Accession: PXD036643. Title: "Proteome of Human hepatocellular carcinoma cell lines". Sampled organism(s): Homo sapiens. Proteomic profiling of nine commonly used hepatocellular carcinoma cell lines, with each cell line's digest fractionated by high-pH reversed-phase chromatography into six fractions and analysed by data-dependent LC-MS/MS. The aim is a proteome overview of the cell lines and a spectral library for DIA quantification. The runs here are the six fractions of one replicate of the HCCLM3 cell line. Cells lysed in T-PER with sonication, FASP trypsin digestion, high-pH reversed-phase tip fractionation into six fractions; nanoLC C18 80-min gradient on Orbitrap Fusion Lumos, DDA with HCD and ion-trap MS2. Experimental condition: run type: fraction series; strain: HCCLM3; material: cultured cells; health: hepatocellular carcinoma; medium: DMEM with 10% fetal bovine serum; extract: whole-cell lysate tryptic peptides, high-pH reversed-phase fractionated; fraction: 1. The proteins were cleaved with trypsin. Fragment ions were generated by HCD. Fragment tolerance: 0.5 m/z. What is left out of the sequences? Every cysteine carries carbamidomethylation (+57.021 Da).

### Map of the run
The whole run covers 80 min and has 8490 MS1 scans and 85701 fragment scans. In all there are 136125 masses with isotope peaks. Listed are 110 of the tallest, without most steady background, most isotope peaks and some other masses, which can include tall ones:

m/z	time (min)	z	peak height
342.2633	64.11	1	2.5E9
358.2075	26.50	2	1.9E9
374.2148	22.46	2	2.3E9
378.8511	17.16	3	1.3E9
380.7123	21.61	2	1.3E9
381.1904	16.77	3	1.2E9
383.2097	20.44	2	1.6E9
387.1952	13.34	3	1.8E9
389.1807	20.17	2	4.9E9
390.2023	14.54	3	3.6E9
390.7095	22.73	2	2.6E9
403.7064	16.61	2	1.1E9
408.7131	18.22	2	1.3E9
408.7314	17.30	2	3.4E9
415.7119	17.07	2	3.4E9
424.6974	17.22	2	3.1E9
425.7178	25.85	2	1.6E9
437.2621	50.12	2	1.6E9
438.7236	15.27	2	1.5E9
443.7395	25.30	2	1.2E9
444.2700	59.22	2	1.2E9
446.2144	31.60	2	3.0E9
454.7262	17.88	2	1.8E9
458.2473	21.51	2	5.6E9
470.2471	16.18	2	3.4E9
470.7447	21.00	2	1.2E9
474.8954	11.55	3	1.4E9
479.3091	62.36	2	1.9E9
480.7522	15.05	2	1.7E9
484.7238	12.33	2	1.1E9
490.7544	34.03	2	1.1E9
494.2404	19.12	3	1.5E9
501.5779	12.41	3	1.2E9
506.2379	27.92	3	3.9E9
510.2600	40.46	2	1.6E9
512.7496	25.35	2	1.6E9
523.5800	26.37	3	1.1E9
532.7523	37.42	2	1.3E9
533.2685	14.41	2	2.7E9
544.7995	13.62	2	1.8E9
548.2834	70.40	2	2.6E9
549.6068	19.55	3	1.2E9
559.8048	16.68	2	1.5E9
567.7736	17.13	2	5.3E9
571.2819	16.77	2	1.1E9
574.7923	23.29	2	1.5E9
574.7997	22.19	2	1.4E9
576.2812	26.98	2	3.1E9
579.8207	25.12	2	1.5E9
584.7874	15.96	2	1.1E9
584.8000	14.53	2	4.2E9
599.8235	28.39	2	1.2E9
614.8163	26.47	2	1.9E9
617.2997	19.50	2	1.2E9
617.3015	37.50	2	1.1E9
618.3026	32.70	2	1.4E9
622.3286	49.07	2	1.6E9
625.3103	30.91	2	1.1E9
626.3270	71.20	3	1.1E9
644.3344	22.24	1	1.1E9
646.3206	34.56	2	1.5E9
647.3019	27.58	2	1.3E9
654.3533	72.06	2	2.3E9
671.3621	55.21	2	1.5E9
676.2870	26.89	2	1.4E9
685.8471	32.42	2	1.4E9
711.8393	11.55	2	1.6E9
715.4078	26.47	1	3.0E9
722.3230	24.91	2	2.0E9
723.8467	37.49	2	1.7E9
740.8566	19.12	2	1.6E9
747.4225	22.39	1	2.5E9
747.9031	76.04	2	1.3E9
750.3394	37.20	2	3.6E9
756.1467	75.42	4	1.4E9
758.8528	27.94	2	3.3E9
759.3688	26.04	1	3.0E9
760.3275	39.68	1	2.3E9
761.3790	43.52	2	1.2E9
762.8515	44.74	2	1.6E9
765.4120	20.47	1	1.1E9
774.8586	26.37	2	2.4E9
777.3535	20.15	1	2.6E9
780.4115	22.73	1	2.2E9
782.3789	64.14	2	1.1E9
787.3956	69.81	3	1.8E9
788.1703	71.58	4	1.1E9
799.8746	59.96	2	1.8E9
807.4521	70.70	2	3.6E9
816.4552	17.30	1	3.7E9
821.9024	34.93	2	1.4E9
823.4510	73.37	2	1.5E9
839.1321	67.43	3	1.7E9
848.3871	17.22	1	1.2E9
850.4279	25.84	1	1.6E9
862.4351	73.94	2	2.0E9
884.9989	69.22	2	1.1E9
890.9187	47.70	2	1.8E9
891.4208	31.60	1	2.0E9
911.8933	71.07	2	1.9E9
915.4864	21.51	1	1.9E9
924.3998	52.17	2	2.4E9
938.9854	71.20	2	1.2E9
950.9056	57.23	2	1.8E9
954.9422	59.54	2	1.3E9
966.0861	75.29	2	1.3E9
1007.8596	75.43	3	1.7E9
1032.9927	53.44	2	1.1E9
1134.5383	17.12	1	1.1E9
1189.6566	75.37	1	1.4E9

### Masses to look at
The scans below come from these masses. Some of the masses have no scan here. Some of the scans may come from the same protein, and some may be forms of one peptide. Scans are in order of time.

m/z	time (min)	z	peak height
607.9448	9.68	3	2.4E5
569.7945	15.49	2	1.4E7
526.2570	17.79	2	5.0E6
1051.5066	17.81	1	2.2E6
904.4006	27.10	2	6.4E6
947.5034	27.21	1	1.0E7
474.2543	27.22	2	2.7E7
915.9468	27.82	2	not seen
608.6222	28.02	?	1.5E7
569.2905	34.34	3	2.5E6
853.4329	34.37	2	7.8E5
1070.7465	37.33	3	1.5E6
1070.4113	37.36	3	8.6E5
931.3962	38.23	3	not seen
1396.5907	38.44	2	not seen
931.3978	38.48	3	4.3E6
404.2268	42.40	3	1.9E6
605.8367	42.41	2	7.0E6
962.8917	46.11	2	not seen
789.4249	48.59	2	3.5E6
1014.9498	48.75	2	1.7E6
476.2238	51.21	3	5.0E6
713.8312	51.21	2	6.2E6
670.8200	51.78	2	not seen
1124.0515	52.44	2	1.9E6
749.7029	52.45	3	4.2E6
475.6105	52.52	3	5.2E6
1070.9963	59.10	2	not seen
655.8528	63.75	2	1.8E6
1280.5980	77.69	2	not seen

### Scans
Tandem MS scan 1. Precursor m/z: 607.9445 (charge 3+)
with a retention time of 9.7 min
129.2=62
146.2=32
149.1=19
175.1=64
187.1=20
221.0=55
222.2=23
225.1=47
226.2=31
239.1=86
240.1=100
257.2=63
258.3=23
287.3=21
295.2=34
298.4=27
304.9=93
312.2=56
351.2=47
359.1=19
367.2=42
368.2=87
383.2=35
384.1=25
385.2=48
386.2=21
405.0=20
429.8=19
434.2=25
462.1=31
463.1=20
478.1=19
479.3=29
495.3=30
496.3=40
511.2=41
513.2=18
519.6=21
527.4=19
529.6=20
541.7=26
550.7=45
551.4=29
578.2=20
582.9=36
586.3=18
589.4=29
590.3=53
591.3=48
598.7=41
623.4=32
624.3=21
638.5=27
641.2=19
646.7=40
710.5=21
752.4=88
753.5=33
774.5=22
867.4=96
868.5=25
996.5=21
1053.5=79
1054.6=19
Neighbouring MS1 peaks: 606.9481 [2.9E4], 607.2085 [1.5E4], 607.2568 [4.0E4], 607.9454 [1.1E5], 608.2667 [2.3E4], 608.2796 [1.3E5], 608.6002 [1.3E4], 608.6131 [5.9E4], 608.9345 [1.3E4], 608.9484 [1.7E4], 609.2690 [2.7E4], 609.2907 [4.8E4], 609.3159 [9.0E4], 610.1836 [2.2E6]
First choice: QQQQQQGEDGSPQAHR
Confidence: 99%
Alternative assignments: -
Assigned peaks:
* 175.1 = y1
* 239.1 = b2-H2O
* 240.1 = b2-NH3
* 257.2 = b2
* 304.9 = y5^2+
* 312.2 = y2
* 367.2 = b3-H2O
* 383.2 = y3
* 385.2 = b3
* 434.2 = y8^2+
* 495.3 = b4-H2O
* 511.2 = y4
* 513.2 = b4
* 527.4 = y10^2+
* 590.3 = y5-H2O
* 641.2 = b5
* 710.5 = y13-H2O^2+
* 752.4 = y7
* 753.5 = y7 isotope
* 774.5 = y14-H2O^2+
* 867.4 = y8
* 868.5 = y8 isotope
* 996.5 = y9
* 1053.5 = y10
* 1054.6 = y10 isotope

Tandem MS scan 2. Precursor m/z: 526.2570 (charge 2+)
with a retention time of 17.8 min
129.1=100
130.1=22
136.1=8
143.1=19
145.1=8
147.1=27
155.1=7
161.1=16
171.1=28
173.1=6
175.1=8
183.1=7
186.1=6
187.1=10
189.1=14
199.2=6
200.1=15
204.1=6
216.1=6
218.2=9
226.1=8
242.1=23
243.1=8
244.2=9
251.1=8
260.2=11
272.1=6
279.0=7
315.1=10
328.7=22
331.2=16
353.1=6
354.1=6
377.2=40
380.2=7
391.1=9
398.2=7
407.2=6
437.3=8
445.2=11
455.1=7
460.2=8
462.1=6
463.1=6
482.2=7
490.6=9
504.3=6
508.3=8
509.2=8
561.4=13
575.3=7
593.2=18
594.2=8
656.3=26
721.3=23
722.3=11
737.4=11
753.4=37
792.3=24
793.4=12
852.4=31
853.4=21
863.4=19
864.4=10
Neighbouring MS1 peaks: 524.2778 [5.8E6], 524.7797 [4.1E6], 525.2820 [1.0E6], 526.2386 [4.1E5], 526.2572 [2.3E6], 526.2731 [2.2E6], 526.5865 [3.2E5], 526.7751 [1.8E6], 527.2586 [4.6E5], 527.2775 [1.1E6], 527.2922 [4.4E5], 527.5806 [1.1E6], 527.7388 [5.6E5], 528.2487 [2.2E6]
First choice: STAACTELAK
Confidence: 99%
Alternative assignments: -
Assigned peaks:
* 129.1 = y1-H2O
* 147.1 = y1
* 161.1 = a2
* 171.1 = b2-H2O
* 189.1 = b2
* 200.1 = y2-H2O
* 218.2 = y2
* 242.1 = b3-H2O
* 260.2 = b3
* 331.2 = b4 or y3
* 460.2 = y4
* 561.4 = y5
* 575.3 = b6-NH3
* 721.3 = y6 or b7
* 792.3 = y7
* 793.4 = y7 isotope
* 863.4 = y8
* 864.4 = y8 isotope

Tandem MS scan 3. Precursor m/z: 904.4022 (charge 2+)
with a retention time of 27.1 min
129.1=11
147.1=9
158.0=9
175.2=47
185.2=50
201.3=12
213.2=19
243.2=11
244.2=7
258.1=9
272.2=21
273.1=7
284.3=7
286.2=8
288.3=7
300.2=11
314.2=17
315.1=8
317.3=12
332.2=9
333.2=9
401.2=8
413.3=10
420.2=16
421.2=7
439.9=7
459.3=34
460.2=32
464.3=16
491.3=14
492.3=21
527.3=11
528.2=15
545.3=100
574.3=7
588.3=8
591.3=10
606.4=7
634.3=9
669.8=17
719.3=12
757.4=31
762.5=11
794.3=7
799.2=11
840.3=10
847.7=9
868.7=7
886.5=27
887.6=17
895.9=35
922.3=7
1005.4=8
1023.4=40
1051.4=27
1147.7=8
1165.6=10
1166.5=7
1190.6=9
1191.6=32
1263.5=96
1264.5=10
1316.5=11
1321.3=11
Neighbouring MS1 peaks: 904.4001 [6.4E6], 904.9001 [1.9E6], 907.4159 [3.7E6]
First choice: LVAGEMGQNEPDQGGQR and a sodium ion in place of a proton (+21.982 Da), position not fixed by the fragments
Confidence: 90%
Alternative assignments: -
Assigned peaks:
* 158.0 = y1-NH3
* 175.2 = y1
* 185.2 = a2
* 213.2 = b2
* 284.3 = b3
* 286.2 = y2-NH3
* 464.3 = a5
* 492.3 = b5
* 527.3 = y5-H2O
* 528.2 = y5-NH3
* 545.3 = y5
* 757.4 = y7
* 886.5 = y8
* 887.6 = y8 isotope
* 922.3 = b9
* 1051.4 = b10
* 1263.5 = b12
* 1264.5 = b12 isotope
* 1316.5 = y12

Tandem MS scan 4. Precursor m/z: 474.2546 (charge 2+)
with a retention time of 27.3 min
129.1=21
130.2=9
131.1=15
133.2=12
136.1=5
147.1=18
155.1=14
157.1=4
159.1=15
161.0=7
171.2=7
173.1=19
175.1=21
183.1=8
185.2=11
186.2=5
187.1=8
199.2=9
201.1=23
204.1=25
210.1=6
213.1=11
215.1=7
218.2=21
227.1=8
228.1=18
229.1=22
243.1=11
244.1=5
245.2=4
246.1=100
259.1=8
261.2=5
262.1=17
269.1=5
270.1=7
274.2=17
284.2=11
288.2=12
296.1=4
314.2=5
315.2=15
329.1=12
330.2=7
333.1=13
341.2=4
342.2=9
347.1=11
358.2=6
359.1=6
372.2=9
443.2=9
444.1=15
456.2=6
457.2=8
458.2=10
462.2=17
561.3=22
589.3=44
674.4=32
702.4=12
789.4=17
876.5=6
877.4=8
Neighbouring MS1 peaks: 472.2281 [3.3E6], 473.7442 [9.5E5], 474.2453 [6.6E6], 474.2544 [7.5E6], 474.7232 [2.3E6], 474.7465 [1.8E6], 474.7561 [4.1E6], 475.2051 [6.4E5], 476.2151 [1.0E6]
First choice: ASSLIEEAK
Confidence: 90%
Alternative assignments: -
Assigned peaks:
* 129.1 = y1-H2O
* 131.1 = a2
* 147.1 = y1
* 159.1 = b2
* 201.1 = y2-NH3
* 218.2 = y2
* 228.1 = b3-H2O
* 246.1 = b3
* 329.1 = y3-H2O
* 341.2 = b4-H2O
* 347.1 = y3
* 359.1 = b4
* 458.2 = y4-H2O
* 589.3 = y5
* 702.4 = y6
* 789.4 = y7
* 876.5 = y8

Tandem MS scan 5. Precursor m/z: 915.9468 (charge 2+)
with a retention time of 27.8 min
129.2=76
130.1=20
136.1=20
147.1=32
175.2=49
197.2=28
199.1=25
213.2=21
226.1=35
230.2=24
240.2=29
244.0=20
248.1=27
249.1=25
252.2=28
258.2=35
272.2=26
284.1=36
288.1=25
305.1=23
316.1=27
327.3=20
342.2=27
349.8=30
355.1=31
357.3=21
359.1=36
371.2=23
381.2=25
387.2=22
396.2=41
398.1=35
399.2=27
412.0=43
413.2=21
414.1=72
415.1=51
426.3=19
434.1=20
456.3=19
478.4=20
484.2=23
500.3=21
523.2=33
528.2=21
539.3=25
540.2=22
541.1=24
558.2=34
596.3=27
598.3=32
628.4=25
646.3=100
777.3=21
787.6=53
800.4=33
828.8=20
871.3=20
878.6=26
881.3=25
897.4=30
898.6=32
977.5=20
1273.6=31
First choice: KQ(+0.98)NADPQAVTMPATETK
Confidence: 50%
Alternative assignments: KQN(+0.98)ADPQAVTMPATETK - 45%
Assigned peaks, taking the likeliest candidate:
* 129.2 = y1-H2O
* 147.1 = y1
* 230.2 = a2 or y2-H2O
* 240.2 = b2-H2O
* 248.1 = y2
* 258.2 = b2
* 355.1 = b3-NH3
* 426.3 = b4-NH3
* 478.4 = y4
* 558.2 = b5
* 628.4 = y6-H2O or y12-H2O^2+
* 646.3 = y6
* 777.3 = y7
* 787.6 = y15^2+
* 977.5 = y9
* 1273.6 = y12

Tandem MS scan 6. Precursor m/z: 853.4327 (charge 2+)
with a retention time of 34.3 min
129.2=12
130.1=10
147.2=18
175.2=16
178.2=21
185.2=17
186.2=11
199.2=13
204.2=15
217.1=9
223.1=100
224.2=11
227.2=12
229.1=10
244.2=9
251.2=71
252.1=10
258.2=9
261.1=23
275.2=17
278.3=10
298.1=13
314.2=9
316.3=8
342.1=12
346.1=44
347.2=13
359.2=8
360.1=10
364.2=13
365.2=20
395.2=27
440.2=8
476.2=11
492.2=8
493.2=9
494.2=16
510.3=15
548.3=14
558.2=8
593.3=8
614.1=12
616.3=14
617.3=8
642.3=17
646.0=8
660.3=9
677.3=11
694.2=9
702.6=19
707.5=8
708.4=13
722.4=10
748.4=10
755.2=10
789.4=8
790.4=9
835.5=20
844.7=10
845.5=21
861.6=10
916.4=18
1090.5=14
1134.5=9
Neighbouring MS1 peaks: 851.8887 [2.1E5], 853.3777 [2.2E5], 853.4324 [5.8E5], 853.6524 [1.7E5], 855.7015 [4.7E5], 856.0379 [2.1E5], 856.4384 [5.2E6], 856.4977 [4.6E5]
First choice: HIIQNALAHCCLAGK
Confidence: 99%
Alternative assignments: -
Assigned peaks:
* 129.2 = y1-H2O
* 147.2 = y1
* 204.2 = y2
* 223.1 = a2
* 251.2 = b2
* 258.2 = y3-NH3
* 275.2 = y3
* 364.2 = b3
* 492.2 = b4
* 548.3 = y5
* 677.3 = b6
* 708.4 = y6
* 790.4 = b7
* 844.7 = parent-H2O^2+
* 845.5 = y7
* 861.6 = b8
* 916.4 = y8

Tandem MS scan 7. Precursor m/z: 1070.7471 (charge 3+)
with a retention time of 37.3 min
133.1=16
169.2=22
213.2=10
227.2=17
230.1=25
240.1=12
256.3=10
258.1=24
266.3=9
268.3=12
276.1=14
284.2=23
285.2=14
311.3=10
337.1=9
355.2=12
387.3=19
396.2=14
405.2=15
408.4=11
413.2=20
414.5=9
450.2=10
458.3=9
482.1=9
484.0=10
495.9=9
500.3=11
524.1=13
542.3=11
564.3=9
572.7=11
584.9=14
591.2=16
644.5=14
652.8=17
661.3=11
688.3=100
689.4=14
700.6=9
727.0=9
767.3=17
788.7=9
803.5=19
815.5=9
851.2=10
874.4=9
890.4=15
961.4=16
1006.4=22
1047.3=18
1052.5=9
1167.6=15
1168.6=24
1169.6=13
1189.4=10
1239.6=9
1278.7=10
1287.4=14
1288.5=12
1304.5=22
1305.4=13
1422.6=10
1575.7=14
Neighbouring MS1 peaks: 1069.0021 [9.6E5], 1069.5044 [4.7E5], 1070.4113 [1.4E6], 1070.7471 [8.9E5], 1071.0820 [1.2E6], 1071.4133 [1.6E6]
First choice: CPPVHHGCEDDPCPEGSECVSDPWEEK isolated at M+1
Confidence: 90%
Alternative assignments: -
Assigned peaks:
* 133.1 = a1
* 230.1 = a2
* 240.1 = b2-H2O
* 258.1 = b2
* 276.1 = y2
* 337.1 = b3-H2O
* 355.2 = b3
* 405.2 = y3
* 591.2 = b5 or y4
* 652.8 = b11^2+
* 688.3 = y5
* 689.4 = y5 isotope
* 767.3 = b7-H2O or y13-H2O^2+
* 803.5 = y6
* 890.4 = y7
* 1189.4 = b10
* 1304.5 = b11
* 1305.4 = b11 isotope
* 1422.6 = y12

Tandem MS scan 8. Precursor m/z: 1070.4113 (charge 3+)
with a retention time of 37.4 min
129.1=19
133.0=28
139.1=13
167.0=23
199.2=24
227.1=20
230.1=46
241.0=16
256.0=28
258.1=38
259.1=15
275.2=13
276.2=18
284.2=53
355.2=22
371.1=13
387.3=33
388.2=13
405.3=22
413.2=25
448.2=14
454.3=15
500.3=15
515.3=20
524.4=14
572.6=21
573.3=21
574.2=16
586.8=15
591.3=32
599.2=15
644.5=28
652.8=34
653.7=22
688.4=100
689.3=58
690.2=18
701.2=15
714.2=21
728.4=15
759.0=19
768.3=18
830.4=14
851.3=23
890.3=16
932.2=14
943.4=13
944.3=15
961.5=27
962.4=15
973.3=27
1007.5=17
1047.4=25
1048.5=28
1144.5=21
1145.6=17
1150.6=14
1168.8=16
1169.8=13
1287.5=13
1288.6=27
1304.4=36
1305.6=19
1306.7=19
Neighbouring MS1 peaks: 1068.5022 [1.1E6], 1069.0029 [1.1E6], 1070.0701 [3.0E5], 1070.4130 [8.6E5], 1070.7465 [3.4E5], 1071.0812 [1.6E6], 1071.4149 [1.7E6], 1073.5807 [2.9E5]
First choice: CPPVHHGCEDDPCPEGSECVSDPWEEK
Confidence: 90%
Alternative assignments: -
Assigned peaks:
* 129.1 = y1-H2O
* 133.0 = a1
* 230.1 = a2
* 258.1 = b2
* 276.2 = y2
* 355.2 = b3
* 405.3 = y3
* 454.3 = b4
* 573.3 = b5-H2O or y4-H2O
* 591.3 = y4 or b5
* 652.8 = b11^2+
* 688.4 = y5
* 689.3 = y5 isotope
* 701.2 = b12^2+
* 728.4 = b6
* 890.3 = y7
* 1304.4 = b11
* 1305.6 = b11 isotope

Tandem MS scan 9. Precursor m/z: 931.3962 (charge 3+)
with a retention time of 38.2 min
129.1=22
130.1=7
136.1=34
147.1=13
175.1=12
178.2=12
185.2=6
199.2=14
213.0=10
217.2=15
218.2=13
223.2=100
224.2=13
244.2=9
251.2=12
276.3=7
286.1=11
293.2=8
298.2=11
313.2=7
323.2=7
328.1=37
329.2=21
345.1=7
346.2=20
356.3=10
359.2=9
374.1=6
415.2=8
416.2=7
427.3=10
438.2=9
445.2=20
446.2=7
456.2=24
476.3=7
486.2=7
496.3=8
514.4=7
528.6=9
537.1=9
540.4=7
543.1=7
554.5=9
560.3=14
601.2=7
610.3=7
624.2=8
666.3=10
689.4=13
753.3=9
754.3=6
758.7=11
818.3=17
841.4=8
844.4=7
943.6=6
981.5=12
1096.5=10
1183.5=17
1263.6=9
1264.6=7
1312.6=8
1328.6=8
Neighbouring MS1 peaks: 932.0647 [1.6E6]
First choice: SYPDDKPLSSESSSESDYEEDVQAK
Confidence: 99%
Alternative assignments: -
Assigned peaks:
* 129.1 = y1-H2O
* 136.1 = imm Y
* 147.1 = y1
* 218.2 = y2
* 223.2 = a2 or y4^2+
* 251.2 = b2
* 328.1 = y3-H2O
* 345.1 = y6^2+
* 346.2 = y3
* 427.3 = y4-H2O
* 445.2 = y4
* 446.2 = y4 isotope
* 560.3 = y5
* 610.3 = b11^2+
* 689.4 = y6
* 818.3 = y7
* 981.5 = y8
* 1096.5 = y9
* 1183.5 = y10
* 1312.6 = y11

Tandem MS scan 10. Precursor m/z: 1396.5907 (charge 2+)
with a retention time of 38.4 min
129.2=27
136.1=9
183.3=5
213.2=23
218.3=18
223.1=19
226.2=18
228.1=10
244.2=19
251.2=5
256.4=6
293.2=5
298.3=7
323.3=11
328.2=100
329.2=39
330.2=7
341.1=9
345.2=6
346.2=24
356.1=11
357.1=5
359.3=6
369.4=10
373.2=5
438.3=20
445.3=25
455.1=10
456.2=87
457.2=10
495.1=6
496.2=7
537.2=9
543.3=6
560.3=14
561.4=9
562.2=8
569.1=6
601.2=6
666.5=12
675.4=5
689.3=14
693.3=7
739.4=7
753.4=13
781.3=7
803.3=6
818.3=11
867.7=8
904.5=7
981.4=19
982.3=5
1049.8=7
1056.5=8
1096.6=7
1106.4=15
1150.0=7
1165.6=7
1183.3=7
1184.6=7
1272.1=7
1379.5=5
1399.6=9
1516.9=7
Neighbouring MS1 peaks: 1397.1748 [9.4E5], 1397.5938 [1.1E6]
The same neutral mass as scan 9, in a different charge state and at about the same time. Shared peaks include that scan's y2, y3, y4, y5, y6, y7, y8 and y9.
First choice: SYPDDKPLSSESSSESDYEEDVQAK
Confidence: 99%
Alternative assignments: -
Assigned peaks:
* 136.1 = imm Y
* 218.3 = y2
* 223.1 = a2
* 251.2 = b2
* 328.2 = y3-H2O
* 346.2 = y3
* 445.3 = y4
* 543.3 = y5-NH3
* 560.3 = y5
* 689.3 = y6
* 803.3 = b7
* 818.3 = y7
* 981.4 = y8
* 982.3 = y8 isotope
* 1096.6 = y9
* 1399.6 = y12

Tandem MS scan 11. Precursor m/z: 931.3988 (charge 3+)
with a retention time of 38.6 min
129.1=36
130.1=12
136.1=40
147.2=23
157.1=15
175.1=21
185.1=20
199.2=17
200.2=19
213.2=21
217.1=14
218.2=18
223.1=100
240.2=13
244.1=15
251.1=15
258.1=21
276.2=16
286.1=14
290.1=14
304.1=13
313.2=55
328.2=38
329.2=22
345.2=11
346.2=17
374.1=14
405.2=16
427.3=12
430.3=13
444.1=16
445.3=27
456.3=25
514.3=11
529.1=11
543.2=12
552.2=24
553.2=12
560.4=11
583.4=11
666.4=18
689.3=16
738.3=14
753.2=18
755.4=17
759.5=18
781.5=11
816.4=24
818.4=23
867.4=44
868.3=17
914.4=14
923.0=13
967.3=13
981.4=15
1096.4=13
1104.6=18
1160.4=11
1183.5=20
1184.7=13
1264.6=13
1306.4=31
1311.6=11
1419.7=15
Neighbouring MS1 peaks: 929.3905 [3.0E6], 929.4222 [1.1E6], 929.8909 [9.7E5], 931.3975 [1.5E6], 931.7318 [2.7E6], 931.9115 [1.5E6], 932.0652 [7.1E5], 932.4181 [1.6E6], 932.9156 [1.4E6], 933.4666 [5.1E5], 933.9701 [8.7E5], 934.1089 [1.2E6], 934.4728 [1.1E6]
The same neutral mass as scan 10, in a different charge state and at about the same time. The peaks in common include scan 10's b2, y2, y3, y4, y5, y7, y8 and y9.
First choice: SYPDDKPLSSESSSESDYEEDVQAK
Confidence: 99%
Alternative assignments: -
Assigned peaks:
* 129.1 = y1-H2O
* 136.1 = imm Y
* 147.2 = y1
* 200.2 = y2-H2O
* 218.2 = y2
* 223.1 = a2
* 251.1 = b2
* 328.2 = y3-H2O
* 346.2 = y3
* 427.3 = y4-H2O
* 445.3 = y4
* 560.4 = y5
* 689.3 = y6 or b6-NH3
* 818.4 = y7
* 981.4 = y8
* 1096.4 = y9
* 1183.5 = y10
* 1184.7 = y10 isotope
* 1306.4 = b12

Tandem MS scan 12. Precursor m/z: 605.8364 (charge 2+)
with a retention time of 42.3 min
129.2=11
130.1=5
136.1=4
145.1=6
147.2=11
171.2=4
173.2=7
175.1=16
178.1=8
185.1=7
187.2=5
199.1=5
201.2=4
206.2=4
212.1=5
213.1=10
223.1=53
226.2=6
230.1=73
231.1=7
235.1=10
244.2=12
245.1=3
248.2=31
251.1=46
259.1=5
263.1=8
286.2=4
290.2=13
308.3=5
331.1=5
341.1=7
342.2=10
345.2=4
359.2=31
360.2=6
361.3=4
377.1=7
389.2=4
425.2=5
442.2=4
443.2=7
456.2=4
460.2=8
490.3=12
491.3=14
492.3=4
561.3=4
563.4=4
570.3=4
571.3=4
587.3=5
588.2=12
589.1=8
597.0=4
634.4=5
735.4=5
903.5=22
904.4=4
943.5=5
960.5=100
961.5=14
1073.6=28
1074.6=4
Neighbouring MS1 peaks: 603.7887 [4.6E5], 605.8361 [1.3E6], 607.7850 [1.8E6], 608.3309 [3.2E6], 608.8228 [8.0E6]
First choice: HLGPATAFLQR
Confidence: 99%
Alternative assignments: -
Assigned peaks:
* 175.1 = y1
* 223.1 = a2
* 251.1 = b2
* 286.2 = y2-NH3
* 290.2 = b3-H2O
* 308.3 = b3
* 359.2 = y6-H2O^2+
* 377.1 = a4
* 563.4 = y4
* 634.4 = y5
* 735.4 = y6
* 903.5 = y8
* 904.4 = y8 isotope
* 943.5 = y9-NH3
* 960.5 = y9
* 961.5 = y9 isotope
* 1073.6 = y10
* 1074.6 = y10 isotope

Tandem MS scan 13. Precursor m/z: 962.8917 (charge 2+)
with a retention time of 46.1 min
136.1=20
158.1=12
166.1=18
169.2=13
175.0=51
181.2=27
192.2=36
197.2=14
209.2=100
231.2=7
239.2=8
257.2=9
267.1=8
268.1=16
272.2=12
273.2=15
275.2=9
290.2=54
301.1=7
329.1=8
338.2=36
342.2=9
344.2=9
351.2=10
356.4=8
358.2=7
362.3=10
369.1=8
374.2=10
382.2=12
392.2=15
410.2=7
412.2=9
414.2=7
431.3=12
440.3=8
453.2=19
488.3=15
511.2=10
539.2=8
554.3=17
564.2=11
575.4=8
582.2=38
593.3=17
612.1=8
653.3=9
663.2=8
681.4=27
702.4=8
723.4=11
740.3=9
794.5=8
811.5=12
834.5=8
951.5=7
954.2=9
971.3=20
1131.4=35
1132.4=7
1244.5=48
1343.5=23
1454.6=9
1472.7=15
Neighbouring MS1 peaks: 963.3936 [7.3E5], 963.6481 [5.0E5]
First choice: AHEDEVLCCAFSTDDR
Confidence: 99%
Alternative assignments: -
Assigned peaks:
* 158.1 = y1-NH3
* 175.0 = y1
* 181.2 = a2
* 209.2 = b2
* 272.2 = y2-H2O
* 273.2 = y2-NH3
* 290.2 = y2
* 338.2 = b3
* 453.2 = b4
* 554.3 = a5
* 564.2 = b5-H2O
* 575.4 = y5-H2O
* 582.2 = b5
* 593.3 = y5
* 653.3 = a6
* 681.4 = b6
* 723.4 = y6-NH3
* 740.3 = y6
* 811.5 = y7
* 971.3 = y8
* 1131.4 = y9
* 1132.4 = y9 isotope
* 1244.5 = y10
* 1343.5 = y11
* 1454.6 = y12-H2O
* 1472.7 = y12

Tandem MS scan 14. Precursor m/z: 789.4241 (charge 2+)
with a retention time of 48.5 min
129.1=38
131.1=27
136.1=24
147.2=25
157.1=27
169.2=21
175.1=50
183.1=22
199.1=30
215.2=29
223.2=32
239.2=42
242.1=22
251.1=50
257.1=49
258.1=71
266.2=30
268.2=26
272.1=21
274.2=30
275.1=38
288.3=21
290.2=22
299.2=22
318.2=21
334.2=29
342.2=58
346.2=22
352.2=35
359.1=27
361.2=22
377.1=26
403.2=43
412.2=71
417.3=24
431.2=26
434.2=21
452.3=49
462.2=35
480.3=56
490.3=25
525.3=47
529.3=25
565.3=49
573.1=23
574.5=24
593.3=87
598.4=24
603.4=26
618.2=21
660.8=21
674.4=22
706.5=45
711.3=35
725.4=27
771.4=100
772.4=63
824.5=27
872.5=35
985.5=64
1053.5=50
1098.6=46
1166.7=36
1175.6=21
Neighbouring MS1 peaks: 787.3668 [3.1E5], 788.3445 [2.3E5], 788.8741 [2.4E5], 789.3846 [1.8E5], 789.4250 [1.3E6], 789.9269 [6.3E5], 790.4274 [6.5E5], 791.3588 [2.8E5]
First choice: AGLTHIITMDLHQK
Confidence: 50%
Alternative assignments: AGLTHLITMDLHQK - 50%
Assigned peaks, taking the likeliest candidate:
* 129.1 = b2 or y1-H2O
* 147.2 = y1
* 242.1 = b3
* 257.1 = y2-H2O
* 275.1 = y2
* 412.2 = y3
* 452.3 = a5
* 462.2 = b5-H2O
* 480.3 = b5
* 525.3 = y4
* 593.3 = b6
* 706.5 = b7
* 725.4 = y12^2+
* 771.4 = y6
* 772.4 = y6 isotope
* 872.5 = y7
* 985.5 = y8
* 1053.5 = b10
* 1098.6 = y9
* 1166.7 = b11

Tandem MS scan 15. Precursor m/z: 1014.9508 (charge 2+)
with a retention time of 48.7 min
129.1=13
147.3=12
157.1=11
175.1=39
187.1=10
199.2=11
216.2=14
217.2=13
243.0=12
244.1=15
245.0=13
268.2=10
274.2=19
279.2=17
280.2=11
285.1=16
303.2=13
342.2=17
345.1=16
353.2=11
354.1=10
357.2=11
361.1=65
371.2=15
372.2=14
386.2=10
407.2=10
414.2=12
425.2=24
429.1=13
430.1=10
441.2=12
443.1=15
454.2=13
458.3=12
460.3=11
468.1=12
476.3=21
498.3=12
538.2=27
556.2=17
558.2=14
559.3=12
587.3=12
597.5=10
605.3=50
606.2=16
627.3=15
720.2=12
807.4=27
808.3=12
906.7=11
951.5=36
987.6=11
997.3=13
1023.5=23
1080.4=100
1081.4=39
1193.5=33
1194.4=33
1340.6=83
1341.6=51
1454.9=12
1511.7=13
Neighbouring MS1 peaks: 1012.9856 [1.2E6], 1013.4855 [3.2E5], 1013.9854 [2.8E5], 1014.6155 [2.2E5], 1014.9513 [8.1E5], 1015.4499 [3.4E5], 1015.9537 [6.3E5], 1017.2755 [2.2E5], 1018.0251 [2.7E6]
First choice: SSQSEGIFLGSESDEDSVR
Confidence: 99%
Alternative assignments: -
Assigned peaks:
* 157.1 = b2-H2O or y1-H2O
* 175.1 = y1 or b2
* 274.2 = y2
* 285.1 = b3-H2O
* 303.2 = b3
* 361.1 = y3
* 458.3 = y4-H2O
* 476.3 = y4
* 558.2 = b6-H2O
* 587.3 = y5-H2O
* 597.5 = y11^2+
* 605.3 = y5
* 606.2 = y5 isotope
* 807.4 = y7
* 808.3 = y7 isotope
* 1023.5 = y9
* 1080.4 = y10
* 1081.4 = y10 isotope
* 1193.5 = y11
* 1340.6 = y12
* 1341.6 = y12 isotope

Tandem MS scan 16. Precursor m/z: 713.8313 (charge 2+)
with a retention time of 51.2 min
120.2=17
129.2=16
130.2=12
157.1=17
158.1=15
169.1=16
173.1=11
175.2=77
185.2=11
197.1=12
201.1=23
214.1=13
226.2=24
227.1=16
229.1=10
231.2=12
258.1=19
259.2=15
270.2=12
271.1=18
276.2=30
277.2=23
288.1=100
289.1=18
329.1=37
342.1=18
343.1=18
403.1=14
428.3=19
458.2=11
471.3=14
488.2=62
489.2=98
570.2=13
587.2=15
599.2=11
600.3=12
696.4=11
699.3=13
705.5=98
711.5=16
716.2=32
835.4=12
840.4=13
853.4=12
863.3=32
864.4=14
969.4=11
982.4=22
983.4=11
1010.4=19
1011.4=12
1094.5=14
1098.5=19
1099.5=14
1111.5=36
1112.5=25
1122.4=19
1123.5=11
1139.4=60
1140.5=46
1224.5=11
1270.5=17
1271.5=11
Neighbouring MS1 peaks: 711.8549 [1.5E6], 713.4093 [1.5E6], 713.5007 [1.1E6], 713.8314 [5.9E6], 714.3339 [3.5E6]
First choice: RGDEEEFFEIR
Confidence: 99%
Alternative assignments: -
Assigned peaks:
* 120.2 = imm F
* 129.2 = a1
* 157.1 = y1-H2O
* 175.2 = y1
* 197.1 = b2-NH3
* 214.1 = b2
* 270.2 = y2-H2O
* 271.1 = y2-NH3
* 288.1 = y2
* 329.1 = b3
* 458.2 = b4
* 570.2 = b5-NH3 or b9^2+
* 587.2 = b5
* 699.3 = b6-NH3
* 711.5 = y5
* 716.2 = b6
* 840.4 = y6
* 863.3 = b7
* 864.4 = b7 isotope
* 969.4 = y7
* 982.4 = a8
* 1010.4 = b8
* 1011.4 = b8 isotope
* 1098.5 = y8
* 1099.5 = y8 isotope
* 1122.4 = b9-NH3
* 1123.5 = b9-NH3 isotope
* 1139.4 = b9
* 1140.5 = b9 isotope
* 1224.5 = a10
* 1270.5 = y10
* 1271.5 = y10 isotope

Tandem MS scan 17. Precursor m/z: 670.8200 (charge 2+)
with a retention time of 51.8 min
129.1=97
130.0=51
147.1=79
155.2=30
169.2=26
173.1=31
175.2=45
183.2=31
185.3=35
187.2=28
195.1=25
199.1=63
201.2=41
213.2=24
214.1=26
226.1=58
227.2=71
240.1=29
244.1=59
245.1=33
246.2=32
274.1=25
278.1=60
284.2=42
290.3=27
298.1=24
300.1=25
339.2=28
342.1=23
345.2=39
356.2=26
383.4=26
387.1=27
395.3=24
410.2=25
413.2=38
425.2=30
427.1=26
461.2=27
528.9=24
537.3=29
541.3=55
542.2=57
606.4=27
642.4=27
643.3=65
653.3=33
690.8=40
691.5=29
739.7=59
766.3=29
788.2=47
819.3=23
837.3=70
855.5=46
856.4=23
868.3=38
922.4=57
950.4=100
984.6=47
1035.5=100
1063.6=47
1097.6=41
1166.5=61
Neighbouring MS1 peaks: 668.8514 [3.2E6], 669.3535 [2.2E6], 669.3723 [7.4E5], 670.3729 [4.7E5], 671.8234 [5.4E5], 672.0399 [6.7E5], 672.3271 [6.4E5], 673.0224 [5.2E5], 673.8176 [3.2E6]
First choice: ENLEEEAIIMK and a sodium ion in place of a proton (+21.982 Da), position not fixed by the fragments
Confidence: 90%
Alternative assignments: -
Assigned peaks:
* 129.1 = y1-H2O
* 147.1 = y1
* 226.1 = b2-H2O
* 244.1 = b2
* 278.1 = y2
* 339.2 = b3-H2O
* 606.4 = y10^2+
* 766.3 = b6
* 819.3 = b7-H2O
* 837.3 = b7
* 855.5 = y7
* 856.4 = y7 isotope
* 950.4 = b8
* 984.6 = y8
* 1063.6 = b9
* 1097.6 = y9

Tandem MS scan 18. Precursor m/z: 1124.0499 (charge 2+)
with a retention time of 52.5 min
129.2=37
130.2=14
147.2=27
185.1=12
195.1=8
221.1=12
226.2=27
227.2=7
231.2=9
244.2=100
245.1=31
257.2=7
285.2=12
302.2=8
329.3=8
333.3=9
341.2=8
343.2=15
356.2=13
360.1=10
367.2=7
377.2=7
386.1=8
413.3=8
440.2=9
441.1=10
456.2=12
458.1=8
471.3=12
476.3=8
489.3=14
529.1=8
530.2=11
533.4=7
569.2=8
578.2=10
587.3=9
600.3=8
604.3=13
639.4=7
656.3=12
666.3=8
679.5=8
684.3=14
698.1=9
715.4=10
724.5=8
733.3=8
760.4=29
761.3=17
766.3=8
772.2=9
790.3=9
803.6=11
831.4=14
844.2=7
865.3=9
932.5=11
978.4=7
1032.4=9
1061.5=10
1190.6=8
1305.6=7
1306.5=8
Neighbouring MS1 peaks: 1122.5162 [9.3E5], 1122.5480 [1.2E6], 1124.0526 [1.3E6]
First choice: KVTFQGVGDEEDEDEIIVPK
Confidence: 99%
Alternative assignments: -
Assigned peaks:
* 129.2 = y1-H2O
* 147.2 = y1
* 244.2 = y2
* 329.3 = b3
* 343.2 = y3
* 456.2 = y4
* 458.1 = b4-H2O
* 476.3 = b4
* 587.3 = b5-NH3
* 604.3 = b5
* 760.4 = b7
* 761.3 = b7 isotope
* 766.3 = b14-H2O^2+
* 932.5 = b9
* 1061.5 = b10
* 1190.6 = b11
* 1305.6 = b12

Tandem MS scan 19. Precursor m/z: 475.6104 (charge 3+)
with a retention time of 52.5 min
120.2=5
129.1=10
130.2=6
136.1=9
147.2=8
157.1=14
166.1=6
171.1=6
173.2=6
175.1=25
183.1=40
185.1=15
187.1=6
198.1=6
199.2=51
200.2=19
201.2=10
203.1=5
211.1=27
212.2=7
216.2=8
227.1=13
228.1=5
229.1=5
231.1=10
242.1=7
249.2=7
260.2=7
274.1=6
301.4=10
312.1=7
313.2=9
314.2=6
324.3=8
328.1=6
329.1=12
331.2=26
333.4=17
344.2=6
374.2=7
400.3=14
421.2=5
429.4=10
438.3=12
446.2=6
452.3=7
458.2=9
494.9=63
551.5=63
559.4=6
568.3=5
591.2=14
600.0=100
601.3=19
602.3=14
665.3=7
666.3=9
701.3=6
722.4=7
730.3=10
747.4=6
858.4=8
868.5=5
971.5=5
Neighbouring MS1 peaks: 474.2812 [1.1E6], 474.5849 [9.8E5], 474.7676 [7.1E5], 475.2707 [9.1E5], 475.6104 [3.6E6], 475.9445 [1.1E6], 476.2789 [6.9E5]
First choice: LLPLLQAETDRR
Confidence: 99%
Alternative assignments: -
Assigned peaks:
* 157.1 = y1-H2O
* 166.1 = y2^2+
* 175.1 = y1
* 199.2 = a2
* 227.1 = b2
* 313.2 = y2-H2O
* 324.3 = b3
* 331.2 = y2
* 374.2 = y6^2+
* 400.3 = y10^3+
* 438.3 = y7^2+ or y11^3+
* 446.2 = y3
* 494.9 = y8^2+
* 551.5 = y9^2+
* 600.0 = y10^2+
* 730.3 = y6-NH3
* 747.4 = y6

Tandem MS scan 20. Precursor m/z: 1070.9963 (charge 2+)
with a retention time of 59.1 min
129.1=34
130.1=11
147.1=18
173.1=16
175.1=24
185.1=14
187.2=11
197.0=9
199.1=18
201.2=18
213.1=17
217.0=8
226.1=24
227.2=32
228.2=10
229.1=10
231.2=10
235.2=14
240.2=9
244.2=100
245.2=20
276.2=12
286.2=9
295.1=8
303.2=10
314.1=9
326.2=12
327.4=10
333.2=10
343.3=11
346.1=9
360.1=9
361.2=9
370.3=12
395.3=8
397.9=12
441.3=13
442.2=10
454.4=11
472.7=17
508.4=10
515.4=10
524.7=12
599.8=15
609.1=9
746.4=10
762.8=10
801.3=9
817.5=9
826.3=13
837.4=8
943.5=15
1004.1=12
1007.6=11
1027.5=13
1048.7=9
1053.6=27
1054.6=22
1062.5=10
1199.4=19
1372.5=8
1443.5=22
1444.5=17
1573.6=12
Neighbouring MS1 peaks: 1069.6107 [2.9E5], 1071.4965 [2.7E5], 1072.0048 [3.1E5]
First choice: VTFQGVGDEEDEDEIIVPK, carrying a sodium ion in place of a proton (+21.982 Da) at an undetermined site
Confidence: 40%
Alternative assignments: -
Assigned peaks:
* 129.1 = y1-H2O
* 147.1 = y1
* 173.1 = a2
* 201.2 = b2
* 226.1 = y2-H2O
* 227.2 = y2-NH3
* 244.2 = y2
* 326.2 = y3-NH3
* 343.3 = y3
* 515.4 = b5-H2O
* 826.3 = b8
* 1199.4 = b11
* 1443.5 = b13
* 1444.5 = b13 isotope

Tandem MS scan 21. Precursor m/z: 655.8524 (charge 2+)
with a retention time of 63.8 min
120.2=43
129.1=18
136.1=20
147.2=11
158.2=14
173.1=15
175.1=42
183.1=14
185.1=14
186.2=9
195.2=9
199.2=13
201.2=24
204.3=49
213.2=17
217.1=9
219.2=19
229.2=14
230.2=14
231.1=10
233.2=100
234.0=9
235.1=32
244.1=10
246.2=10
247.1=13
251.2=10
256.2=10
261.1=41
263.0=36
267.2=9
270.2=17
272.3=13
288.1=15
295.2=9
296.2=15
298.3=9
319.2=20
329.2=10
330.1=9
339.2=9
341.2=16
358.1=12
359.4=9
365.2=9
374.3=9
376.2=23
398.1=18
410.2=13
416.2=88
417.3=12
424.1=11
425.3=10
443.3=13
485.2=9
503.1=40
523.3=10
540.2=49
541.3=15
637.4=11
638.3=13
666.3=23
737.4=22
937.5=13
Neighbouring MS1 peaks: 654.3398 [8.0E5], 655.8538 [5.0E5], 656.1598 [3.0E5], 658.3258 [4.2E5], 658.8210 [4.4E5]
First choice: FILSIAYSPDGK
Confidence: 99%
Alternative assignments: -
Assigned peaks:
* 129.1 = y1-H2O
* 136.1 = imm Y
* 147.2 = y1
* 204.3 = y2
* 233.2 = a2
* 261.1 = b2
* 319.2 = y3
* 374.3 = b3
* 416.2 = y4
* 417.3 = y4 isotope
* 443.3 = b4-H2O
* 503.1 = y5
* 666.3 = y6
* 737.4 = y7
* 937.5 = y9

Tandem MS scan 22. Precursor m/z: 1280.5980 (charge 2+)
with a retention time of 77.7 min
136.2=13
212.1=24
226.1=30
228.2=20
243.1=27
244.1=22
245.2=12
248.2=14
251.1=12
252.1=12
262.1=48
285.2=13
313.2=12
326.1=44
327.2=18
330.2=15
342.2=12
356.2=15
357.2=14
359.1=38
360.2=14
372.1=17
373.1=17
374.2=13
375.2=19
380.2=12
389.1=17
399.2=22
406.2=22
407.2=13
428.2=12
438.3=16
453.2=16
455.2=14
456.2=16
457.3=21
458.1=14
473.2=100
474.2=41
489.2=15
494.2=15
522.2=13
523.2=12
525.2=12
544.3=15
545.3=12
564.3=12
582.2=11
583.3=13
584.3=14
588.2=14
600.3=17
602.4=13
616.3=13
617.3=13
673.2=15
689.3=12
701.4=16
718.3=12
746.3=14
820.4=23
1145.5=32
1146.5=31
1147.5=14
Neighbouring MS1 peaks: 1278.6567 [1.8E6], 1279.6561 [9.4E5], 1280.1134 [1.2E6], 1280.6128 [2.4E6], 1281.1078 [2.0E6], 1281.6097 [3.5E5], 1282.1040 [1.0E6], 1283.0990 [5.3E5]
First choice: FNLNQYLPN(+0.98)FYPLDMSEPQTK
Confidence: 85%
Alternative assignments: -
Assigned peaks:
* 136.2 = imm Y
* 248.2 = y2
* 262.1 = b2
* 359.1 = y3-NH3
* 375.2 = b3
* 456.2 = y4-NH3
* 473.2 = y4
* 474.2 = y4 isotope
* 489.2 = b4
* 584.3 = y5-H2O
* 600.3 = b5-NH3
* 602.4 = y5
* 617.3 = b5
* 689.3 = y6
* 820.4 = y7
* 1145.5 = y10

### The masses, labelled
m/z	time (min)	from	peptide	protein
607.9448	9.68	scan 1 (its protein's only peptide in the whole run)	QQQQQQGEDGSPQAHR	AR (rests on one peptide)
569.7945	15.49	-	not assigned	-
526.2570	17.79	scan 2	STAACTELAK	PRPSAP1
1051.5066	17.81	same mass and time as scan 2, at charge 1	STAACTELAK	PRPSAP1
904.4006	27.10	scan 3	LVAGEMGQNEPDQGGQR plus a sodium ion in place of a proton (+21.982 Da), site not determined	HSD17B10
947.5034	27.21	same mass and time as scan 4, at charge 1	ASSLIEEAK	-
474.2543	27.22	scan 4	ASSLIEEAK	-
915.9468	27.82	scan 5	KQ(+0.98)NADPQAVTMPATETK (site uncertain)	MAGED2
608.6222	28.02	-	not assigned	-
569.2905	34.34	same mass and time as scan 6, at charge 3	HIIQNALAHCCLAGK	CAMSAP2
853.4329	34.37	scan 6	HIIQNALAHCCLAGK	CAMSAP2
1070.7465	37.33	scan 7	CPPVHHGCEDDPCPEGSECVSDPWEEK isolated at M+1	FAT1
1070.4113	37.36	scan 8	CPPVHHGCEDDPCPEGSECVSDPWEEK	FAT1
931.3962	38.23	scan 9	SYPDDKPLSSESSSESDYEEDVQAK	FAM133A
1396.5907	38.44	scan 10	SYPDDKPLSSESSSESDYEEDVQAK	FAM133A
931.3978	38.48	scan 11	SYPDDKPLSSESSSESDYEEDVQAK	FAM133A
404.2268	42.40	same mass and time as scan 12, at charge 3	HLGPATAFLQR	FAT1
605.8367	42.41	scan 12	HLGPATAFLQR	FAT1
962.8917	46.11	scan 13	AHEDEVLCCAFSTDDR	APAF1
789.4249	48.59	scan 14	AGLTHIITMDLHQK (I or L uncertain)	PRPSAP1 (or a close relative)
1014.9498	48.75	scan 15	SSQSEGIFLGSESDEDSVR	SETD2
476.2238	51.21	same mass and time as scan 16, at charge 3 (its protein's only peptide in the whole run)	RGDEEEFFEIR	PXDC1 (rests on one peptide)
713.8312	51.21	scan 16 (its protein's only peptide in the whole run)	RGDEEEFFEIR	PXDC1 (rests on one peptide)
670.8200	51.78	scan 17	ENLEEEAIIMK and a sodium ion in place of a proton (+21.982 Da), position not fixed by the fragments	NDUFA13
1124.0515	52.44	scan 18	KVTFQGVGDEEDEDEIIVPK	CD2BP2
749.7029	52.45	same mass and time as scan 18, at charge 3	KVTFQGVGDEEDEDEIIVPK	CD2BP2
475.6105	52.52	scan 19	LLPLLQAETDRR	NDUFA13
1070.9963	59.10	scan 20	VTFQGVGDEEDEDEIIVPK plus a sodium ion in place of a proton (+21.982 Da), site not determined (only a guess)	CD2BP2, if the peptide is right
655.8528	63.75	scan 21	FILSIAYSPDGK	SKIC8
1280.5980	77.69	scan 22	FNLNQYLPN(+0.98)FYPLDMSEPQTK	FAT1

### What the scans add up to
- Scans 2 and 14: 2 peptides of Phosphoribosyl pyrophosphate synthase-associated protein 1 (PRPSAP1, Q14558). These scans cover residues 15-24 and 125-138 of its 356 residues. 1 of the peptides could also come from a close relative.
- Scans 7, 8, 12 and 22: 3 peptides of Protocadherin Fat 1 (FAT1, Q14517). These scans cover residues 3787-3813, 4220-4230 and 4484-4504 of its 4588 residues.
- Scans 17 and 19: 2 peptides of NADH dehydrogenase [ubiquinone] 1 alpha subcomplex subunit 13 (NDUFA13, Q9P0J0). These scans cover residues 71-82 and 89-99 of its 144 residues.